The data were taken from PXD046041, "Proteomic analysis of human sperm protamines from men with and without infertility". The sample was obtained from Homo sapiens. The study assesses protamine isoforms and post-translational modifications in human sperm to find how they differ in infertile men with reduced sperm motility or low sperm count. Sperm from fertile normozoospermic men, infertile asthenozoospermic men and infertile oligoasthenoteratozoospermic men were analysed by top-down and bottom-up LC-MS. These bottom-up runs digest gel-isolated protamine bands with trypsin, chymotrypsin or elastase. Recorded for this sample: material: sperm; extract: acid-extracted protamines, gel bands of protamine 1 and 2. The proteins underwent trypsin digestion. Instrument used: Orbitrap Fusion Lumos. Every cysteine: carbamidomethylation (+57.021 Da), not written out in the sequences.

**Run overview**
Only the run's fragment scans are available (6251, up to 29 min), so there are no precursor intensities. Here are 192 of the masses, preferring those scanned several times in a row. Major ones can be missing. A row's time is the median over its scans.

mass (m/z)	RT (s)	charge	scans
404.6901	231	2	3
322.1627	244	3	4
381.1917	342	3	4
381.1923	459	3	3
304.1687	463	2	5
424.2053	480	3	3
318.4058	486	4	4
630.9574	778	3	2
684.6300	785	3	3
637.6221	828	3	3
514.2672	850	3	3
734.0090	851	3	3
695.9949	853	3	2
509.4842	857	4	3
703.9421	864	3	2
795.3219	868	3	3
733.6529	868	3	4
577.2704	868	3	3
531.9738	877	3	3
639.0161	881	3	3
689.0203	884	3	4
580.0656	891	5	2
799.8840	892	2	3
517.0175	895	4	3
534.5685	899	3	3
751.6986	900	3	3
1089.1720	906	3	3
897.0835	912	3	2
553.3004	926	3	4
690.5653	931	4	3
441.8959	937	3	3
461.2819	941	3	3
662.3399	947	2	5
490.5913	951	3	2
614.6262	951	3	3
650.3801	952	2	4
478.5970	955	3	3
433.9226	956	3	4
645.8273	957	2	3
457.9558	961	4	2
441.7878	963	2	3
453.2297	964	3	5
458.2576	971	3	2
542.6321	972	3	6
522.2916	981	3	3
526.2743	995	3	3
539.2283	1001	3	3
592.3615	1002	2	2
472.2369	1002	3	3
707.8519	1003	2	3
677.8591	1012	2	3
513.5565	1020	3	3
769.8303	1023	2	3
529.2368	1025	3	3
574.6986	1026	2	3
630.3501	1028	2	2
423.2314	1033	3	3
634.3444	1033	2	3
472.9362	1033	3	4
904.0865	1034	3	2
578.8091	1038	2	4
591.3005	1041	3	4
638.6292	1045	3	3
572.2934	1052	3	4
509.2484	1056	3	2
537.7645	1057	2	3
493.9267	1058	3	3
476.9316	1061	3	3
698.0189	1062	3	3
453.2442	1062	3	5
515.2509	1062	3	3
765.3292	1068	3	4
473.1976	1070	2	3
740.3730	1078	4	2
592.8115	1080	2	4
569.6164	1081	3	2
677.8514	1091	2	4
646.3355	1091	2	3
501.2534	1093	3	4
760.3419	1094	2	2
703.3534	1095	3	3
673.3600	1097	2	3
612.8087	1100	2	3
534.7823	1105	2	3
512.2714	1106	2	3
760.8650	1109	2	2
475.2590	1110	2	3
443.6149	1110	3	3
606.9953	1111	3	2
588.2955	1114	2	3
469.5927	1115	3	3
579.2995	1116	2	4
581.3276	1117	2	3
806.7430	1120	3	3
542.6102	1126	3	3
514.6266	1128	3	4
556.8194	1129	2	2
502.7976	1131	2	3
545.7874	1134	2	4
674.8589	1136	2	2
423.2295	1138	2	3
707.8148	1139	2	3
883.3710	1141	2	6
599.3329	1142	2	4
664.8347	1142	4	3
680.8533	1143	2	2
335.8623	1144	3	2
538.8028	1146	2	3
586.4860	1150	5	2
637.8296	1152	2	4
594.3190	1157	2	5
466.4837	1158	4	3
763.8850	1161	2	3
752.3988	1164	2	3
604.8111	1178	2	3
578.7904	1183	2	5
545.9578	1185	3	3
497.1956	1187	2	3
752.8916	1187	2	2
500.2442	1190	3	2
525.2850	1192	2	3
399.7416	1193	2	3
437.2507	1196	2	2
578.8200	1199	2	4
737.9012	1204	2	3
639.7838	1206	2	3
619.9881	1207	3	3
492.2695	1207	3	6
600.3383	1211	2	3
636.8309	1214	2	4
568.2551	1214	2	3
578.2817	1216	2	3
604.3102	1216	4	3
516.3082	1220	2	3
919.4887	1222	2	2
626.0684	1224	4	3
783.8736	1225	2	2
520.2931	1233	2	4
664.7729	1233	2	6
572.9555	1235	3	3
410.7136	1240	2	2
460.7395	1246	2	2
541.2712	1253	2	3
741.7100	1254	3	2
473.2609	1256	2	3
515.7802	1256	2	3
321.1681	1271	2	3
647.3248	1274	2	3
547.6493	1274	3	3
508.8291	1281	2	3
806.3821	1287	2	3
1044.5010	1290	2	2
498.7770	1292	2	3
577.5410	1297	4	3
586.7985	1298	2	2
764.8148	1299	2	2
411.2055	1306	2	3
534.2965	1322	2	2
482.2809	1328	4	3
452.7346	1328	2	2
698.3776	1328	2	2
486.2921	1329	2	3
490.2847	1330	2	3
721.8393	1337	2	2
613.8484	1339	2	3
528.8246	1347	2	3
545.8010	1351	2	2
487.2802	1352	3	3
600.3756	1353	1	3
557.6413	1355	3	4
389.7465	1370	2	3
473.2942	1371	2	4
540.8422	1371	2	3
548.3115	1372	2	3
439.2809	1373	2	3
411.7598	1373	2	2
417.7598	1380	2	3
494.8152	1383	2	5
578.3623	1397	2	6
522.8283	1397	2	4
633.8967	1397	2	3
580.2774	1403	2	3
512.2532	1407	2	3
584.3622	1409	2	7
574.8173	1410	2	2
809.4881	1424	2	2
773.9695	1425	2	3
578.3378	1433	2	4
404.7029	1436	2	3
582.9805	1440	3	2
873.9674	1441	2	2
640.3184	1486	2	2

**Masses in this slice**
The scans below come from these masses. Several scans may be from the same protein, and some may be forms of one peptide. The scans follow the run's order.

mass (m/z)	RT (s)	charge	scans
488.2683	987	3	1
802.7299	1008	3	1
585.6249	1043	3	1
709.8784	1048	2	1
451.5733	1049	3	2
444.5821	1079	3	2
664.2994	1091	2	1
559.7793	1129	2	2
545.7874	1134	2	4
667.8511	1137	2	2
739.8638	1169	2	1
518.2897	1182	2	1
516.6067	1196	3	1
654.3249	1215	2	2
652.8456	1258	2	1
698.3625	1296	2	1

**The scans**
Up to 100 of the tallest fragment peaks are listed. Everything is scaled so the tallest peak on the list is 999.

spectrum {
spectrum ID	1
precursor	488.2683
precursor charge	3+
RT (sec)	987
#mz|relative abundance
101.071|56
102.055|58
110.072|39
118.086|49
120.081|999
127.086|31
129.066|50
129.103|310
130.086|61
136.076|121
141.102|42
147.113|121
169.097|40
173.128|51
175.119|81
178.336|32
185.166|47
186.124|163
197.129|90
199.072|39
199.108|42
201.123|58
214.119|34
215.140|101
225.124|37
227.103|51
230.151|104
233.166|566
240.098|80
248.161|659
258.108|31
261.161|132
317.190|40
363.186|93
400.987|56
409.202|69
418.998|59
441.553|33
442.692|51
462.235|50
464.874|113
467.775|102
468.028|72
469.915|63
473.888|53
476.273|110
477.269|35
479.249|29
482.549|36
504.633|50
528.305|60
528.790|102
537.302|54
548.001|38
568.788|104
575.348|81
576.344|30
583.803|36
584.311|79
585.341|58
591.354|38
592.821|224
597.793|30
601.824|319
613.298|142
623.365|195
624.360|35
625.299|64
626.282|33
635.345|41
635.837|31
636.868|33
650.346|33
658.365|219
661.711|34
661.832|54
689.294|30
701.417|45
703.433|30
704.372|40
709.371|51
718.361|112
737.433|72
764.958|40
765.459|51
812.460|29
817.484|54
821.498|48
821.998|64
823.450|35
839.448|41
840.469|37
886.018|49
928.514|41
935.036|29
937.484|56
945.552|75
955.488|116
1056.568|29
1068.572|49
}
ID: FLEQQNKVLDTK
Assignment confidence: 0.99
Protein: Keratin, type II cytoskeletal 6C (KRT6C, P48668) (or a close relative), a common contaminant
Ion assignments:
101.071 Q immonium
102.055 E immonium
120.081 F immonium
129.103 y1-H2O
130.086 y1-NH3
147.113 y1
230.151 y2-H2O
233.166 a2
240.098 EQ-H2O internal
248.161 y2
258.108 EQ internal
261.161 b2
363.186 y3
476.273 y4
528.790 y9-NH3^2+
537.302 y9^2+
575.348 y5
592.821 y10-H2O^2+
601.824 y10^2+
658.365 y11^2+
703.433 y6
817.484 y7
928.514 y8-NH3
1056.568 y9-NH3

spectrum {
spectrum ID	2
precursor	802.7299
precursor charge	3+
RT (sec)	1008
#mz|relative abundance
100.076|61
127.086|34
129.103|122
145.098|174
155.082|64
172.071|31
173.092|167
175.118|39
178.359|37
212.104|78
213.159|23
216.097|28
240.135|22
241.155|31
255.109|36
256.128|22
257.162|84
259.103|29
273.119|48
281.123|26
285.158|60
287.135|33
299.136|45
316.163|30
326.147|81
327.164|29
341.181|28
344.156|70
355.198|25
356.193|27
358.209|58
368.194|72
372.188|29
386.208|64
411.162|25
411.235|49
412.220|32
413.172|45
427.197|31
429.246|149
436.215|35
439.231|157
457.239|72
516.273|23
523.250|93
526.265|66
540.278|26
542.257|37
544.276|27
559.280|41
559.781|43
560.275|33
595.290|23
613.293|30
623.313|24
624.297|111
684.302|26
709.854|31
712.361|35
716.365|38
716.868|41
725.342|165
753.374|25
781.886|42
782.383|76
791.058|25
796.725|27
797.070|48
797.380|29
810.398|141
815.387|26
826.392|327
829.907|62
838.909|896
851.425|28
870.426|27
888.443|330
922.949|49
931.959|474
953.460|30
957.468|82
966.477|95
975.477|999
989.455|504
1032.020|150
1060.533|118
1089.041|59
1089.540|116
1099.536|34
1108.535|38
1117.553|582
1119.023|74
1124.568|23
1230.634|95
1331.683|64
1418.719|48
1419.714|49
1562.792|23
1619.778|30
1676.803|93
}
ID: ATGGGLSSVGGGSSTIKYTTTSSSSR
Assignment confidence: 0.99
Protein: Keratin, type II cytoskeletal 6B (KRT6B, P04259) (or a close relative), a common contaminant
Ion assignments:
145.098 a2
155.082 b2-H2O
172.071 GGG internal
173.092 b2
175.118 y1
212.104 b3-H2O
216.097 TGG internal
259.103 GGGS internal
273.119 TGGG internal
285.158 GGGL internal
287.135 b4
316.163 a5
326.147 b5-H2O
344.156 b5
429.246 a6
436.215 y4
439.231 b6-H2O
457.239 b6
523.250 y5
526.265 b7-H2O
544.276 b7
559.280 y10^2+
559.781 y10^2+ M+1
613.293 b8-H2O
624.297 y6
709.854 y13^2+
712.361 b9-H2O
725.342 y7
753.374 y14^2+
781.886 y15^2+
782.383 b18-NH3^2+
796.725 prec-H2O^3+
810.398 y16^2+
826.392 y8
829.907 y17-H2O^2+
838.909 y17^2+
888.443 y18^2+
922.949 y19-H2O^2+
931.959 y19^2+
966.477 y20-H2O^2+
975.477 y20^2+
989.455 y9
1032.020 y21^2+
1060.533 y22^2+
1089.041 y23^2+
1089.540 y23^2+ M+1
1099.536 y10-H2O
1108.535 y24-H2O^2+
1117.553 y10
1230.634 y11
1331.683 y12
1418.719 y13
1419.714 y13 M+1
1619.778 y16
1676.803 y17

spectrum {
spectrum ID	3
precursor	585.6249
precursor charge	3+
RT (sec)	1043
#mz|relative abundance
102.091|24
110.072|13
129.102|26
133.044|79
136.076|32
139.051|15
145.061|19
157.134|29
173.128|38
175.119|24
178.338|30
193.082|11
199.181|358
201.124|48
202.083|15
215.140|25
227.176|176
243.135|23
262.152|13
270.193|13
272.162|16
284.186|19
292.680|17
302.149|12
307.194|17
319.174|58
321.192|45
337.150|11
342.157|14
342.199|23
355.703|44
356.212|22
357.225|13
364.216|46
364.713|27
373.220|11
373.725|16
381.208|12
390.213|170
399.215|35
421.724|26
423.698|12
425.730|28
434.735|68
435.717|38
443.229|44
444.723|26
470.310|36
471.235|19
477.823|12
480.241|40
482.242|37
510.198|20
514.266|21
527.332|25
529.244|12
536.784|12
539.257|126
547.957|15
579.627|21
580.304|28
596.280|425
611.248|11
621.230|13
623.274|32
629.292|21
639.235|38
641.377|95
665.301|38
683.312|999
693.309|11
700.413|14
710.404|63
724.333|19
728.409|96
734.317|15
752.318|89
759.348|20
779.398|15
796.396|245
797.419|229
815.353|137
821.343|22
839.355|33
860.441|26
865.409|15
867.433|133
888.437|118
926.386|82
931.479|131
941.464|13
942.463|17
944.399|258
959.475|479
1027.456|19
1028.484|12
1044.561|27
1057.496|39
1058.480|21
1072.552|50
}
ID: RISIGGGSCAISGGYGSR
Assignment confidence: 0.99
Protein: Keratin, type II cytoskeletal 6C (KRT6C, P48668) (or a close relative), a common contaminant
Ion assignments:
133.044 C(cam) immonium
136.076 Y immonium
145.061 GS internal
173.128 IS-CO internal
175.119 y1
201.124 IS internal
202.083 GGS internal
262.152 y2
270.193 b2
272.162 AIS internal
292.680 b6^2+
302.149 y3-NH3
319.174 y3
321.192 b7^2+
342.157 y7^2+
355.703 b8-H2O^2+
357.225 b3
435.717 b9-H2O^2+
444.723 b9^2+
470.310 b4
471.235 b10-H2O^2+
480.241 b10^2+
482.242 y4
527.332 b5
536.784 b11^2+
539.257 y5
579.627 prec-H2O^3+
580.304 b12^2+
596.280 y6
641.377 b7
665.301 y7-H2O
683.312 y7
700.413 a8
728.409 b8
796.396 y8
860.441 a9
867.433 y9
888.437 b9
931.479 a10
941.464 b10-H2O
959.475 b10
1027.456 y10
1044.561 a11
1072.552 b11

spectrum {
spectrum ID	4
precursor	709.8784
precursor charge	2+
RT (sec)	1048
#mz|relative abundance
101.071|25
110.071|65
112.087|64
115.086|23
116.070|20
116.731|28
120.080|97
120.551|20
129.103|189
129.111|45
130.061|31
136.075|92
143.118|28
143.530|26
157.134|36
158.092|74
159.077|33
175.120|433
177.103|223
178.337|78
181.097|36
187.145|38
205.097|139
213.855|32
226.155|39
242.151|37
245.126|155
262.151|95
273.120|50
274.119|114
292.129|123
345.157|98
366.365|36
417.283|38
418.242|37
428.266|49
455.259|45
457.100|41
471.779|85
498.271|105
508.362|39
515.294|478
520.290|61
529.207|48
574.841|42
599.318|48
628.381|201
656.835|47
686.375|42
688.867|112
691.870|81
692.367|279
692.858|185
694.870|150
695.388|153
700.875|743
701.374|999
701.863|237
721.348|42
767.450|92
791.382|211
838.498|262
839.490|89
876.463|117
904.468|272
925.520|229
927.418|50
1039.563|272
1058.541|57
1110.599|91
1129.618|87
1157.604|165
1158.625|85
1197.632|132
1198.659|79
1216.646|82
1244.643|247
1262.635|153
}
ID: GFSANSARLPGVSR
Assignment confidence: 0.99
Protein: Keratin, type II cytoskeletal 6C (KRT6C, P48668) (or a close relative), a common contaminant
Ion assignments:
112.087 R-NH3 immonium
120.080 F immonium
158.092 y1-NH3
159.077 SA internal
175.120 y1
177.103 a2
205.097 b2
245.126 y2-NH3
262.151 y2
273.120 SAN internal
274.119 b3-H2O
292.129 b3
345.157 b4-H2O
418.242 y4
428.266 y8^2+
471.779 y9^2+
498.271 y5-NH3
515.294 y5
520.290 y10-NH3^2+
599.318 y12-NH3^2+
628.381 y6
700.875 prec-H2O^2+
701.374 prec-NH3^2+
767.450 y7-NH3
791.382 b8
838.498 y8-NH3
904.468 b9
925.520 y9-NH3
1039.563 y10-NH3
1058.541 b11
1110.599 y11-NH3
1129.618 a12
1157.604 b12
1197.632 y12-NH3
1216.646 a13
1244.643 b13

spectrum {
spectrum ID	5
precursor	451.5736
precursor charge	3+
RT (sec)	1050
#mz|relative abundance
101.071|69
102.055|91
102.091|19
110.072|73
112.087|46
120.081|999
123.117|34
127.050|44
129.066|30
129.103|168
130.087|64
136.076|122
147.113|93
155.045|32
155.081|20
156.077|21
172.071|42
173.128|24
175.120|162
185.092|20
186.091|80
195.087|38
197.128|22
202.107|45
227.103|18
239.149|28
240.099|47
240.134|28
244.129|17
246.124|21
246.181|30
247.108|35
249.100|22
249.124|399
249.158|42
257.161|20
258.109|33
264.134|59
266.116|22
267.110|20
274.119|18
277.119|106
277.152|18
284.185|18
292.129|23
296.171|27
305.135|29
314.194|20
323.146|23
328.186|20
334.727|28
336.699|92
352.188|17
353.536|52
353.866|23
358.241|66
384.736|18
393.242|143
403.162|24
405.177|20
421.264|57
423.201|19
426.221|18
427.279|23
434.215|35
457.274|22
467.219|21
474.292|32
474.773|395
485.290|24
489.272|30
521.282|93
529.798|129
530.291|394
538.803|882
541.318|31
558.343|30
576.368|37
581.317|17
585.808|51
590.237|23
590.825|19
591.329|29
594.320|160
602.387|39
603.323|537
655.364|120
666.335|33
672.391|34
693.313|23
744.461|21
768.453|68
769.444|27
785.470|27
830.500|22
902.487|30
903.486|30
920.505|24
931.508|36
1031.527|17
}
ID: FEQYINNLRR
Assignment confidence: 0.99
Protein: Keratin, type II cytoskeletal 6C (KRT6C, P48668) (or a close relative), a common contaminant
Ion assignments:
101.071 Q immonium
102.055 E immonium
112.087 R-NH3 immonium
120.081 F immonium
136.076 Y immonium
175.120 y1
240.099 EQ-H2O internal
249.124 a2
258.109 EQ internal
264.134 QY-CO internal
277.119 b2
292.129 QY internal
314.194 y2-NH3
328.186 y5-NH3^2+
336.699 y5^2+
393.242 y6^2+
405.177 b3
427.279 y3-NH3
474.773 y7^2+
530.291 y8-NH3^2+
538.803 y8^2+
541.318 y4-NH3
558.343 y4
594.320 y9-H2O^2+
603.323 y9^2+
655.364 y5-NH3
672.391 y5
768.453 y6-NH3
785.470 y6
931.508 y7-NH3

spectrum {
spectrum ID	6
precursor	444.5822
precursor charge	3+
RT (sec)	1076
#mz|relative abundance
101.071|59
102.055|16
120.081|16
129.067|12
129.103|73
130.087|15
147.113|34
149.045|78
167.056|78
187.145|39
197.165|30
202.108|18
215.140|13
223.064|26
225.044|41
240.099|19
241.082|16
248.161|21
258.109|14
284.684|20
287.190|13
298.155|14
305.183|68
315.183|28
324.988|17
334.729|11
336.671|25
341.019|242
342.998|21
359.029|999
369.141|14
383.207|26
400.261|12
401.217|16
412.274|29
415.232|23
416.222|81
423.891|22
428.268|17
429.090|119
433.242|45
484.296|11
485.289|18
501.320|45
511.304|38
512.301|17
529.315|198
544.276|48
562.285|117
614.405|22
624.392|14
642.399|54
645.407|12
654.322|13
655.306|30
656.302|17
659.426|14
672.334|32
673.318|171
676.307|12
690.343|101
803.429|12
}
ID: KWTLLQEQGTK
Assignment confidence: 0.99
Protein: Keratin, type II cytoskeletal 6C (KRT6C, P48668) (or a close relative), a common contaminant
Ion assignments:
101.071 Q immonium
102.055 E immonium
129.103 y1-H2O
130.087 y1-NH3
147.113 y1
248.161 y2
287.190 a2
298.155 b2-NH3
305.183 y3
315.183 b2
336.671 y6-H2O^2+
383.207 WTL-H2O internal
401.217 WTL internal
415.232 y4-H2O
433.242 y4
501.320 a4
511.304 b4-H2O
529.315 b4
544.276 y5-H2O
562.285 y5
614.405 a5
624.392 b5-H2O
642.399 b5
672.334 y6-H2O
673.318 y6-NH3
690.343 y6
803.429 y7

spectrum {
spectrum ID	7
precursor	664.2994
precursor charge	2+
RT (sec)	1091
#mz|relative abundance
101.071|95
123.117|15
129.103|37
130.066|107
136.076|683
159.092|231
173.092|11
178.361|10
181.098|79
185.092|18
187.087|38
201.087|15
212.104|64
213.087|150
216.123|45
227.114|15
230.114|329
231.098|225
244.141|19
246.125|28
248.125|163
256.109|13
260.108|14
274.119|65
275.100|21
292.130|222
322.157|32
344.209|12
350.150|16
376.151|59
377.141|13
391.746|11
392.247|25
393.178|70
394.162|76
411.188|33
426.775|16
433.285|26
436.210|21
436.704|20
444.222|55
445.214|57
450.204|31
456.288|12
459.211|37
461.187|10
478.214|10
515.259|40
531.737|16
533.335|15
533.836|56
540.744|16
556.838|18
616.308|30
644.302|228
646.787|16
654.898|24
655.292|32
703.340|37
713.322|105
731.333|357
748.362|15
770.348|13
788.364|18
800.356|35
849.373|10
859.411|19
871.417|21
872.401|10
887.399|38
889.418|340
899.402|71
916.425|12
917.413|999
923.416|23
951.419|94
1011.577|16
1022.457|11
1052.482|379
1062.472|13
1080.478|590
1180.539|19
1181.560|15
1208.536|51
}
ID: SRAEAESWYQT
Assignment confidence: 0.99
Protein: Keratin, type II cytoskeletal 6C (KRT6C, P48668) (or a close relative), a common contaminant
Ion assignments:
101.071 Q immonium
136.076 Y immonium
159.092 W immonium
173.092 AE-CO internal
201.087 AE internal
227.114 b2-NH3
230.114 y2-H2O
231.098 y2-NH3
244.141 b2
246.125 SW-CO internal
248.125 y2
256.109 SW-H2O internal
274.119 SW internal
292.130 YQ internal
322.157 WY-CO internal
350.150 WY internal
393.178 y3-H2O
394.162 y3-NH3
411.188 y3
444.222 b4
450.204 b8-H2O^2+
459.211 b8^2+
478.214 WYQ internal
515.259 b5
531.737 b9-H2O^2+
540.744 b9^2+
616.308 a6
644.302 b6
655.292 prec-H2O^2+
703.340 a7
713.322 b7-H2O
731.333 b7
889.418 a8
899.402 b8-H2O
917.413 b8
1052.482 a9
1062.472 b9-H2O
1080.478 b9
1180.539 a10
1208.536 b10

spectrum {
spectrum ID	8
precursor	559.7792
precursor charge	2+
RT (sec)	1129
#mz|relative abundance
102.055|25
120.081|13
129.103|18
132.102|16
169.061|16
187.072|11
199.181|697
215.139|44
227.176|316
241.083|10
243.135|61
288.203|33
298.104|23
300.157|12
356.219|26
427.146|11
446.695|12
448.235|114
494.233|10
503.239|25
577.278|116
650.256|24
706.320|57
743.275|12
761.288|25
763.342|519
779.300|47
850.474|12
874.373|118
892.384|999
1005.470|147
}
ID: LLEGEECRL
Assignment confidence: 0.99
Protein: Keratin, type II cytoskeletal 6C (KRT6C, P48668) (or a close relative), a common contaminant
Ion assignments:
102.055 E immonium
132.102 y1
169.061 EG-H2O internal
187.072 EG internal
199.181 a2
215.139 LE-CO internal
227.176 b2
243.135 LE internal
288.203 y2
300.157 LEG internal
356.219 b3
446.695 y7^2+
448.235 y3
494.233 b8^2+
503.239 y8^2+
577.278 y4
706.320 y5
763.342 y6
874.373 y7-H2O
892.384 y7
1005.470 y8

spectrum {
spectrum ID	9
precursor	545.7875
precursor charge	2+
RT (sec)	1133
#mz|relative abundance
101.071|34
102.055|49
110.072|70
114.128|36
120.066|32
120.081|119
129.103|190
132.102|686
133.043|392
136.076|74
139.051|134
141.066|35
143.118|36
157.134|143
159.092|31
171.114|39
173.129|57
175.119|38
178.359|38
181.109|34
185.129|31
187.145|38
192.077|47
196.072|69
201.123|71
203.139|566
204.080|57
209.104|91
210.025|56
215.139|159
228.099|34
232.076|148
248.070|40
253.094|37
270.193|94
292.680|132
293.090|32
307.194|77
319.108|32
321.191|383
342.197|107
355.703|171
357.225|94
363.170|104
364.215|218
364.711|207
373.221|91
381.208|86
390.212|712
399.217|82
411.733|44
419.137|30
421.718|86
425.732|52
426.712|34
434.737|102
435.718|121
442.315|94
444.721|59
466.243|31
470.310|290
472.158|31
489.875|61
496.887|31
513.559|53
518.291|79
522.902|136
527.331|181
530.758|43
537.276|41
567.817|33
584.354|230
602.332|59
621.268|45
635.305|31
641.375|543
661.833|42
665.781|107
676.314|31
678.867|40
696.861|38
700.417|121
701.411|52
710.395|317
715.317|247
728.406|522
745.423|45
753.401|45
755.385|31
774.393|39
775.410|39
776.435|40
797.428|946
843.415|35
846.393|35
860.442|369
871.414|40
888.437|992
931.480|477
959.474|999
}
Against scan 3, this peptide measures about 664.29 Da lighter. Recurring here: scan 3's b5, b6^2+, b7, b7^2+, b8, b9, b9^2+ and b10. Moved by the same mass: scan 3's y8 to 132.102 (y1 here), y9 to 203.139 (y2 here), y10 to 363.170 (y3 here).
ID: RISIGGGSCAI
Assignment confidence: 0.99
Protein: Keratin, type II cytoskeletal 6C (KRT6C, P48668) (or a close relative), a common contaminant
Ion assignments:
132.102 y1
133.043 C(cam) immonium
143.118 IG-CO internal
171.114 IG internal
173.129 IS-CO internal
185.129 y2-H2O
201.123 IS internal
203.139 y2
204.080 CA-CO internal
232.076 CA internal
248.070 SC internal
270.193 b2
292.680 b6^2+
319.108 SCA internal
321.191 b7^2+
355.703 b8-H2O^2+
357.225 b3
363.170 y3
364.711 b8^2+
435.718 b9-H2O^2+
442.315 a4
444.721 b9^2+
470.310 b4
527.331 b5
537.276 prec-NH3^2+
584.354 b6
621.268 y7
641.375 b7
710.395 b8-H2O
728.406 b8
860.442 a9
871.414 b9-NH3
888.437 b9
931.480 a10
959.474 b10

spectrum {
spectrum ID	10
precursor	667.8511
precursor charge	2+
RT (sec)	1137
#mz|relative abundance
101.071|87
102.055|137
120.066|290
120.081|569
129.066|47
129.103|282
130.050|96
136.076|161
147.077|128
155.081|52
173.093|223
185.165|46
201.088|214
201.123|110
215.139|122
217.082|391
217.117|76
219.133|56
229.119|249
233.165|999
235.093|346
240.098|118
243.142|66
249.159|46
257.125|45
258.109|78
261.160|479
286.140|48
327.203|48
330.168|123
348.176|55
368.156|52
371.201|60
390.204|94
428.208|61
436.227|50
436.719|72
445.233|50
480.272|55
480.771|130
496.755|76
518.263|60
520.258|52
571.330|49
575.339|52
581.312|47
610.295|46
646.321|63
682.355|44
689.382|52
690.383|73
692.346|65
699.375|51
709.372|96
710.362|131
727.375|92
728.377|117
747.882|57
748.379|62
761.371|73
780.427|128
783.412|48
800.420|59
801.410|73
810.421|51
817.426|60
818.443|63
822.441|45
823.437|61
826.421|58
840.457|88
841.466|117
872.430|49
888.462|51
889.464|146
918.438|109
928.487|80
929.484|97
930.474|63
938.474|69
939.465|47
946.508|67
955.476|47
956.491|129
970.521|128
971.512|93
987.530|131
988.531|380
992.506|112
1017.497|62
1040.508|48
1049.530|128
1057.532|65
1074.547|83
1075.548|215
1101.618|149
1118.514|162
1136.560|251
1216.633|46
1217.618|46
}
Compared with scan 1, this peptide measures about 128.10 Da lighter. Shared peaks include scan 1's b2. Moved by the same mass: scan 1's y2 to 120.066 (y1 here), y3 to 235.093 (y2 here), y4 to 348.176 (y3 here), y6 to 575.339 (y5 here), y7 to 689.382 (y6 here).
ID: FLEQQNKVLDT
Assignment confidence: 0.99
Protein: Keratin, type II cytoskeletal 6C (KRT6C, P48668) (or a close relative), a common contaminant
Ion assignments:
101.071 Q immonium
102.055 y1-H2O
120.066 y1
120.081 F immonium
217.082 y2-H2O
233.165 a2
235.093 y2
261.160 b2
330.168 y3-H2O
348.176 y3
390.204 b3
518.263 b4
575.339 y5
646.321 b5
689.382 y6
800.420 y7-NH3
888.462 b7
928.487 y8-NH3
987.530 b8
1074.547 y9

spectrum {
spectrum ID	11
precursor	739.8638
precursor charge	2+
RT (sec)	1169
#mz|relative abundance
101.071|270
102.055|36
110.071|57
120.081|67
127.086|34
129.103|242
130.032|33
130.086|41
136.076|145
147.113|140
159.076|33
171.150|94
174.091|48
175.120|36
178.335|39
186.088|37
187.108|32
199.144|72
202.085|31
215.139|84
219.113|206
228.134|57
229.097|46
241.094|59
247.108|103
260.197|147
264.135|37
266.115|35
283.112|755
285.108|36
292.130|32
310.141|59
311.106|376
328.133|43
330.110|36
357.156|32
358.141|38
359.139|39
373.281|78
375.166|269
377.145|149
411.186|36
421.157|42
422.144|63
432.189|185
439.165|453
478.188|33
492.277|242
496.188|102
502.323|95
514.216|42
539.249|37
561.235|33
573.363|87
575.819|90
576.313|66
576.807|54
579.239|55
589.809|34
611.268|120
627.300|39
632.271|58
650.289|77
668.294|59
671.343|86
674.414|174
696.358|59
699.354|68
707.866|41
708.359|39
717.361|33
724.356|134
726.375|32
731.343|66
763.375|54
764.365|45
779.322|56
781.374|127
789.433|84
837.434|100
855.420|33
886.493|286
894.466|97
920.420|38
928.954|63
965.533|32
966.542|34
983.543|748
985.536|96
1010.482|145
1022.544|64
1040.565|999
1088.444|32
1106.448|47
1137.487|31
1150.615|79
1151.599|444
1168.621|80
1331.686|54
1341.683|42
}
ID: M[Oxidation]YQGPPDTAEIIK
Assignment confidence: 0.99
Protein: Alpha-ketoglutarate dehydrogenase component 4 (KGD4, P82909)
Ion assignments:
101.071 Q immonium
102.055 E immonium
129.103 y1-H2O
130.086 y1-NH3
136.076 Y immonium
147.113 y1
186.088 QG internal
247.108 b2-CH4SO
260.197 y2
264.135 YQ-CO internal
283.112 a2
292.130 YQ internal
310.141 PPD internal
311.106 b2
373.281 y3
375.166 b3-CH4SO
411.186 PPDT internal
421.157 b3-H2O
422.144 b3-NH3
432.189 b4-CH4SO
439.165 b3
492.277 y9^2+
496.188 b4
502.323 y4
514.216 PDTAE internal
573.363 y5
611.268 PPDTAE internal
627.300 PDTAEI internal
674.414 y6
707.866 prec-CH4SO^2+
789.433 y7
886.493 y8
965.533 y9-H2O
966.542 y9-H2O M+1
983.543 y9
1022.544 y10-H2O
1040.565 y10
1088.444 b10-H2O
1106.448 b10
1150.615 y11-H2O
1151.599 y11-NH3
1168.621 y11
1331.686 y12

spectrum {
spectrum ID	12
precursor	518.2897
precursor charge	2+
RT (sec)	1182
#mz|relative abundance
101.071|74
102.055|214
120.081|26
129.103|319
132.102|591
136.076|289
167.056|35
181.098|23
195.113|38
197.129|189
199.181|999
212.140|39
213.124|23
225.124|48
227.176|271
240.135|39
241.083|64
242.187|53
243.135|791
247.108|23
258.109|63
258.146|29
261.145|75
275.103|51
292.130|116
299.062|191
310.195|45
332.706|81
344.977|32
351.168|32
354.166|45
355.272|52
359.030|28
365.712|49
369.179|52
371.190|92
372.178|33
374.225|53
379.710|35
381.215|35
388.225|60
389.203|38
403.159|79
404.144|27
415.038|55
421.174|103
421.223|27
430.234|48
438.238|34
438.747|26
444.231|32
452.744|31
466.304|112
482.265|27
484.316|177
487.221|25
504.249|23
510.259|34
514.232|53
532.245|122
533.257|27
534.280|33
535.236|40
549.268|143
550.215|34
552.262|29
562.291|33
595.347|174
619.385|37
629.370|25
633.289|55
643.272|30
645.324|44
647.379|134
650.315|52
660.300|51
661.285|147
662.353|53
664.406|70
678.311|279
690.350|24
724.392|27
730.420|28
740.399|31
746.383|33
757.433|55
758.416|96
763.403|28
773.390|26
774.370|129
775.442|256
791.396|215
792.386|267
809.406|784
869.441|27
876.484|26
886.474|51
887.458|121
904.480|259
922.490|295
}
ID: LLKEYQEL
Assignment confidence: 0.99
Protein: Keratin, type II cytoskeletal 6C (KRT6C, P48668) (or a close relative), a common contaminant
Ion assignments:
101.071 Q immonium
102.055 E immonium
132.102 y1
136.076 Y immonium
199.181 a2
227.176 b2
240.135 KE-H2O internal
242.187 LK internal
243.135 y2-H2O
258.109 QE internal
258.146 KE internal
261.145 y2
292.130 YQ internal
355.272 b3
371.190 y3-H2O
372.178 y3-NH3
379.710 b6-NH3^2+
388.225 b6^2+
389.203 y3
421.174 EYQ internal
444.231 b7-NH3^2+
452.744 b7^2+
466.304 b4-H2O
484.316 b4
549.268 KEYQ internal
550.215 EYQE internal
619.385 a5
629.370 b5-H2O
647.379 b5
757.433 b6-H2O
758.416 b6-NH3
775.442 b6
791.396 y6-H2O
792.386 y6-NH3
809.406 y6
876.484 a7
886.474 b7-H2O
887.458 b7-NH3
904.480 b7
922.490 y7

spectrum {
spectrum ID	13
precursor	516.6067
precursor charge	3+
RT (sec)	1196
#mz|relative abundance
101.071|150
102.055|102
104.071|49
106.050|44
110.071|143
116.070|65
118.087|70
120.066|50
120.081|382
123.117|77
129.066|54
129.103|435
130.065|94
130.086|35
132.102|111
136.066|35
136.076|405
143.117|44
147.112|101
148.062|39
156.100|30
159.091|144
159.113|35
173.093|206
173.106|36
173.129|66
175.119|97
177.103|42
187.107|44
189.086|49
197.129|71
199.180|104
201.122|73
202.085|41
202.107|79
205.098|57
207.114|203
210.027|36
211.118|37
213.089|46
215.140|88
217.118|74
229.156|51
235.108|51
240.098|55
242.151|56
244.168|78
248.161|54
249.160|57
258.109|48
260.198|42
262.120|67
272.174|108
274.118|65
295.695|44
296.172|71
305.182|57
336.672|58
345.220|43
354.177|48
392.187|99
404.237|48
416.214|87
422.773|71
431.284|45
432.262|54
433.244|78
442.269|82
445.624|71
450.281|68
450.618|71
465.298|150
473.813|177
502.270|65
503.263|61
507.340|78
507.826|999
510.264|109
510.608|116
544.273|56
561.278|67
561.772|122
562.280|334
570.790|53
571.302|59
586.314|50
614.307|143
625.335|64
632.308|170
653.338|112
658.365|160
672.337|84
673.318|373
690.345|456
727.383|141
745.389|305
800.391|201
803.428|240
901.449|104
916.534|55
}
Against scan 6, the neutral mass is about 216.07 Da heavier. Shared peaks include scan 6's y1, y2, y3, y4, y5, y6 and y7. Moved by the same mass: scan 6's b4 to 745.389 (b6 here).
ID: DTKWTLLQEQGTK
Assignment confidence: 0.99
Protein: Keratin, type II cytoskeletal 6C (KRT6C, P48668) (or a close relative), a common contaminant
Ion assignments:
101.071 Q immonium
102.055 E immonium
116.070 y2-NH3^2+
129.103 y1-H2O
130.086 y1-NH3
147.112 y1
159.091 W immonium
173.093 b3^2+
189.086 a2
248.161 y2
305.182 y3
336.672 y6-H2O^2+
416.214 y4-NH3
433.244 y4
510.608 prec-H2O^3+
544.273 y5-H2O
562.280 y5
632.308 b5
672.337 y6-H2O
673.318 y6-NH3
690.345 y6
727.383 b6-H2O
745.389 b6
803.428 y7

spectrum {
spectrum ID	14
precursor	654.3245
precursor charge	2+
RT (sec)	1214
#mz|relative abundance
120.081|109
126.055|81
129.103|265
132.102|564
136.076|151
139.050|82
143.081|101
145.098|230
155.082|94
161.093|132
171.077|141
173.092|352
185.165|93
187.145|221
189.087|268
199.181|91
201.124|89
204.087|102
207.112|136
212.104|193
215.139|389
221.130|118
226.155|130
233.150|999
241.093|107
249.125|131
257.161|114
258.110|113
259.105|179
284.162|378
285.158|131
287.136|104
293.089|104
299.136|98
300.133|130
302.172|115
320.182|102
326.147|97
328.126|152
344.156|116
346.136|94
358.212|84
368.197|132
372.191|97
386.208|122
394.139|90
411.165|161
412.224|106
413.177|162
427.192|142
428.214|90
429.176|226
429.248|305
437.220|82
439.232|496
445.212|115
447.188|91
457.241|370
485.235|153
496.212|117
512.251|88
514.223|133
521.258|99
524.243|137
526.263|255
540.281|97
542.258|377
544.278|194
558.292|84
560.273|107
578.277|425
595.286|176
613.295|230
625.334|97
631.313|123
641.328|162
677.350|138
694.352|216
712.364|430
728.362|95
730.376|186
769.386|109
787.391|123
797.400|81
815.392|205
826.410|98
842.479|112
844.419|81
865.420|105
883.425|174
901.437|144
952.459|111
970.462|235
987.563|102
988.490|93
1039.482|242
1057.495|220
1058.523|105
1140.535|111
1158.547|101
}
Compared with scan 2, the neutral mass is about 1098.53 Da lighter. The peaks in common include that scan's b2, b4, b5, b6 and b7. Moved by the same mass: that scan's y11 to 132.102 (y1 here), y12 to 233.150 (y2 here), y13 to 320.182 (y3 here), y17 to 578.277 (y7 here).
ID: ATGGGLSSVGGGSSTI
Assignment confidence: 0.99
Protein: Keratin, type II cytoskeletal 6B (KRT6B, P04259) (or a close relative), a common contaminant
Ion assignments:
132.102 y1
145.098 a2
155.082 b2-H2O
161.093 ST-CO internal
171.077 ST-H2O internal
173.092 b2
189.087 ST internal
201.124 LS internal
212.104 b3-H2O
215.139 y2-H2O
233.150 y2
259.105 GGGS internal
285.158 GGGL internal
287.136 b4
302.172 y3-H2O
320.182 y3
326.147 b5-H2O
344.156 b5
429.248 a6
439.232 b6-H2O
457.241 b6
521.258 y6
526.263 b7-H2O
544.278 b7
560.273 y7-H2O
578.277 y7
613.295 b8-H2O
631.313 b8
677.350 y8
712.364 b9-H2O
730.376 b9
769.386 b10-H2O
787.391 b10
826.410 b11-H2O
844.419 b11
883.425 b12-H2O
901.437 b12
970.462 b13-H2O
1057.495 b14-H2O
1158.547 b15-H2O

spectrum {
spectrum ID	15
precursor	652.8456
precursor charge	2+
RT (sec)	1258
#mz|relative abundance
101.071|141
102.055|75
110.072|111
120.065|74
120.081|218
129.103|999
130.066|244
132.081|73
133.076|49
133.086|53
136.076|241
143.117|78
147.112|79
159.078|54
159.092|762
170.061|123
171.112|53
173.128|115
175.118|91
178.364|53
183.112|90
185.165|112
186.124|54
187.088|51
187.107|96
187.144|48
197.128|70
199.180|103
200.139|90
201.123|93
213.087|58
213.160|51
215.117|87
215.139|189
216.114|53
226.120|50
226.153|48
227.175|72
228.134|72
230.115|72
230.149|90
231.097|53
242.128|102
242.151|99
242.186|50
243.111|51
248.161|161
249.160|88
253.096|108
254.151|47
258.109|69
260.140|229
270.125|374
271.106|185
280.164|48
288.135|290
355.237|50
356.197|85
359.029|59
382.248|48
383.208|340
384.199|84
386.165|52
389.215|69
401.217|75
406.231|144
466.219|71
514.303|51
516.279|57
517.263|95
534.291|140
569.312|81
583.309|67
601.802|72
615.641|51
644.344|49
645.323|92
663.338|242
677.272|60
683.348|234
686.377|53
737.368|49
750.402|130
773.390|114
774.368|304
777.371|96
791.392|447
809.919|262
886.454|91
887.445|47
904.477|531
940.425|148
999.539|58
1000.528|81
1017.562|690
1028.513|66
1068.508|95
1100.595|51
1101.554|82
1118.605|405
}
ID: WTLLQEQGTKT
Assignment confidence: 0.99
Protein: Keratin, type II cytoskeletal 6C (KRT6C, P48668) (or a close relative), a common contaminant
Ion assignments:
101.071 Q immonium
102.055 y1-H2O
120.065 y1
159.078 GT internal
159.092 W immonium
187.144 TL-CO internal
197.128 TL-H2O internal
199.180 LL-CO internal
215.139 TL internal
227.175 LL internal
230.115 QE-CO internal
230.149 y2-H2O
242.151 LQ internal
248.161 y2
258.109 QE internal
260.140 a2
270.125 b2-H2O
288.135 b2
355.237 LLQ internal
383.208 b3-H2O
401.217 b3
406.231 y4
514.303 b4
516.279 y5-H2O
517.263 y5-NH3
534.291 y5
645.323 y6-H2O
663.338 y6
773.390 y7-H2O
774.368 y7-NH3
791.392 y7
887.445 y8-NH3
904.477 y8
999.539 y9-H2O
1000.528 y9-NH3
1017.562 y9
1100.595 y10-H2O
1118.605 y10

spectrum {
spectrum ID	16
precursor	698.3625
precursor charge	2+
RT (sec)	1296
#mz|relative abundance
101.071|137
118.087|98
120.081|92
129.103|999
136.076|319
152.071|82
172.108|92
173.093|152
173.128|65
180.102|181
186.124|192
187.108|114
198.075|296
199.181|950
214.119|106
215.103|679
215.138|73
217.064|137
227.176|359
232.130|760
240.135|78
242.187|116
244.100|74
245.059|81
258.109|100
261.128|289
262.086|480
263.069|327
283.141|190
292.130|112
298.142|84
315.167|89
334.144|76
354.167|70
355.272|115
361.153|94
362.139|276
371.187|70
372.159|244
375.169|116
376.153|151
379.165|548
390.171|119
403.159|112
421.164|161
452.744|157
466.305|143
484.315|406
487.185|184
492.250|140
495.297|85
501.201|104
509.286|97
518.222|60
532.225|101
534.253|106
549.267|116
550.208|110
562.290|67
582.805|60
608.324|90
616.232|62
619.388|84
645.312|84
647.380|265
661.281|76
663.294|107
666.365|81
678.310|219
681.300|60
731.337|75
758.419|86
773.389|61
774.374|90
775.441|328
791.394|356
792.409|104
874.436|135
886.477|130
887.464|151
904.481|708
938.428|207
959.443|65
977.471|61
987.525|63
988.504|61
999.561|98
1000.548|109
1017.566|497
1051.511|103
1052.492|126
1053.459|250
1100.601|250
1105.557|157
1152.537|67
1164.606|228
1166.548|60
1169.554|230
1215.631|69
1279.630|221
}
Compared with scan 12, the neutral mass is about 360.15 Da heavier. Recurring here: scan 12's b2, b3, b4, b5, b6, b7 and b7^2+. Moved by the same mass: that scan's y1 to 492.250 (y4 here), y6 to 1169.554 (y9 here).
ID: LLKEYQELM[Oxidation]NV
Assignment confidence: 0.99
Protein: Keratin, type II cytoskeletal 6C (KRT6C, P48668) (or a close relative), a common contaminant
Ion assignments:
101.071 Q immonium
118.087 y1
136.076 Y immonium
199.181 a2
214.119 y2-H2O
215.103 y2-NH3
227.176 b2
232.130 y2
242.187 LK internal
258.109 QE internal
261.128 LM[Oxidation] internal
262.086 M[Oxidation]N internal
292.130 YQ internal
315.167 y3-CH4SO
355.272 b3
361.153 y3-H2O
362.139 y3-NH3
372.159 ELM[Oxidation]-H2O internal
375.169 LM[Oxidation]N internal
379.165 y3
390.171 ELM[Oxidation] internal
452.744 b7^2+
466.305 b4-H2O
484.315 b4
492.250 y4
509.286 b8^2+
549.267 KEYQ internal
582.805 b9^2+
619.388 a5
647.380 b5
666.365 prec-CH4SO^2+
731.337 y6-H2O
775.441 b6
886.477 b7-H2O
904.481 b7
999.561 b8-H2O
1000.548 b8-NH3
1017.566 b8
1100.601 b9-CH4SO
1105.557 y9-CH4SO
1152.537 y9-NH3
1164.606 b9
1169.554 y9

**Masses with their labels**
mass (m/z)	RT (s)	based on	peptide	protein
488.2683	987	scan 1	FLEQQNKVLDTK	KRT6C (or a close relative), a contaminant
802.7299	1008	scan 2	ATGGGLSSVGGGSSTIKYTTTSSSSR	KRT6B (or a close relative), a contaminant
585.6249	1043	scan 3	RISIGGGSCAISGGYGSR	KRT6C (or a close relative), a contaminant
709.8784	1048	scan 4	GFSANSARLPGVSR	KRT6C (or a close relative), a contaminant
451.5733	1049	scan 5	FEQYINNLRR	KRT6C (or a close relative), a contaminant
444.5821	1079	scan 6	KWTLLQEQGTK	KRT6C (or a close relative), a contaminant
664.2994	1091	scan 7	SRAEAESWYQT	KRT6C (or a close relative), a contaminant
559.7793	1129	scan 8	LLEGEECRL	KRT6C (or a close relative), a contaminant
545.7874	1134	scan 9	RISIGGGSCAI	KRT6C (or a close relative), a contaminant
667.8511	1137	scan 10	FLEQQNKVLDT	KRT6C (or a close relative), a contaminant
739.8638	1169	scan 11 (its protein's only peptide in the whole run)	M[Oxidation]YQGPPDTAEIIK	KGD4 (rests on one peptide)
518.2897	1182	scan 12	LLKEYQEL	KRT6C (or a close relative), a contaminant
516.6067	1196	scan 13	DTKWTLLQEQGTK	KRT6C (or a close relative), a contaminant
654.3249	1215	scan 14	ATGGGLSSVGGGSSTI	KRT6B (or a close relative), a contaminant
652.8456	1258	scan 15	WTLLQEQGTKT	KRT6C (or a close relative), a contaminant
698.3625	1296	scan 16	LLKEYQELM[Oxidation]NV	KRT6C (or a close relative), a contaminant

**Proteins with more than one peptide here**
- Scans 1, 3, 4, 5, 6, 7, 8, 9, 10, 12, 13, 15 and 16: 13 peptides of Keratin, type II cytoskeletal 6C (KRT6C, P48668), a common contaminant. These scans cover residues 17-30, 69-86, 183-205, 214-223, 348-358, 444-454 and 468-476 of its 564 residues. Each could also come from a close relative.
- Scans 2 and 14: 2 peptides of Keratin, type II cytoskeletal 6B (KRT6B, P04259), a common contaminant. These scans cover residues 534-559 of its 564 residues.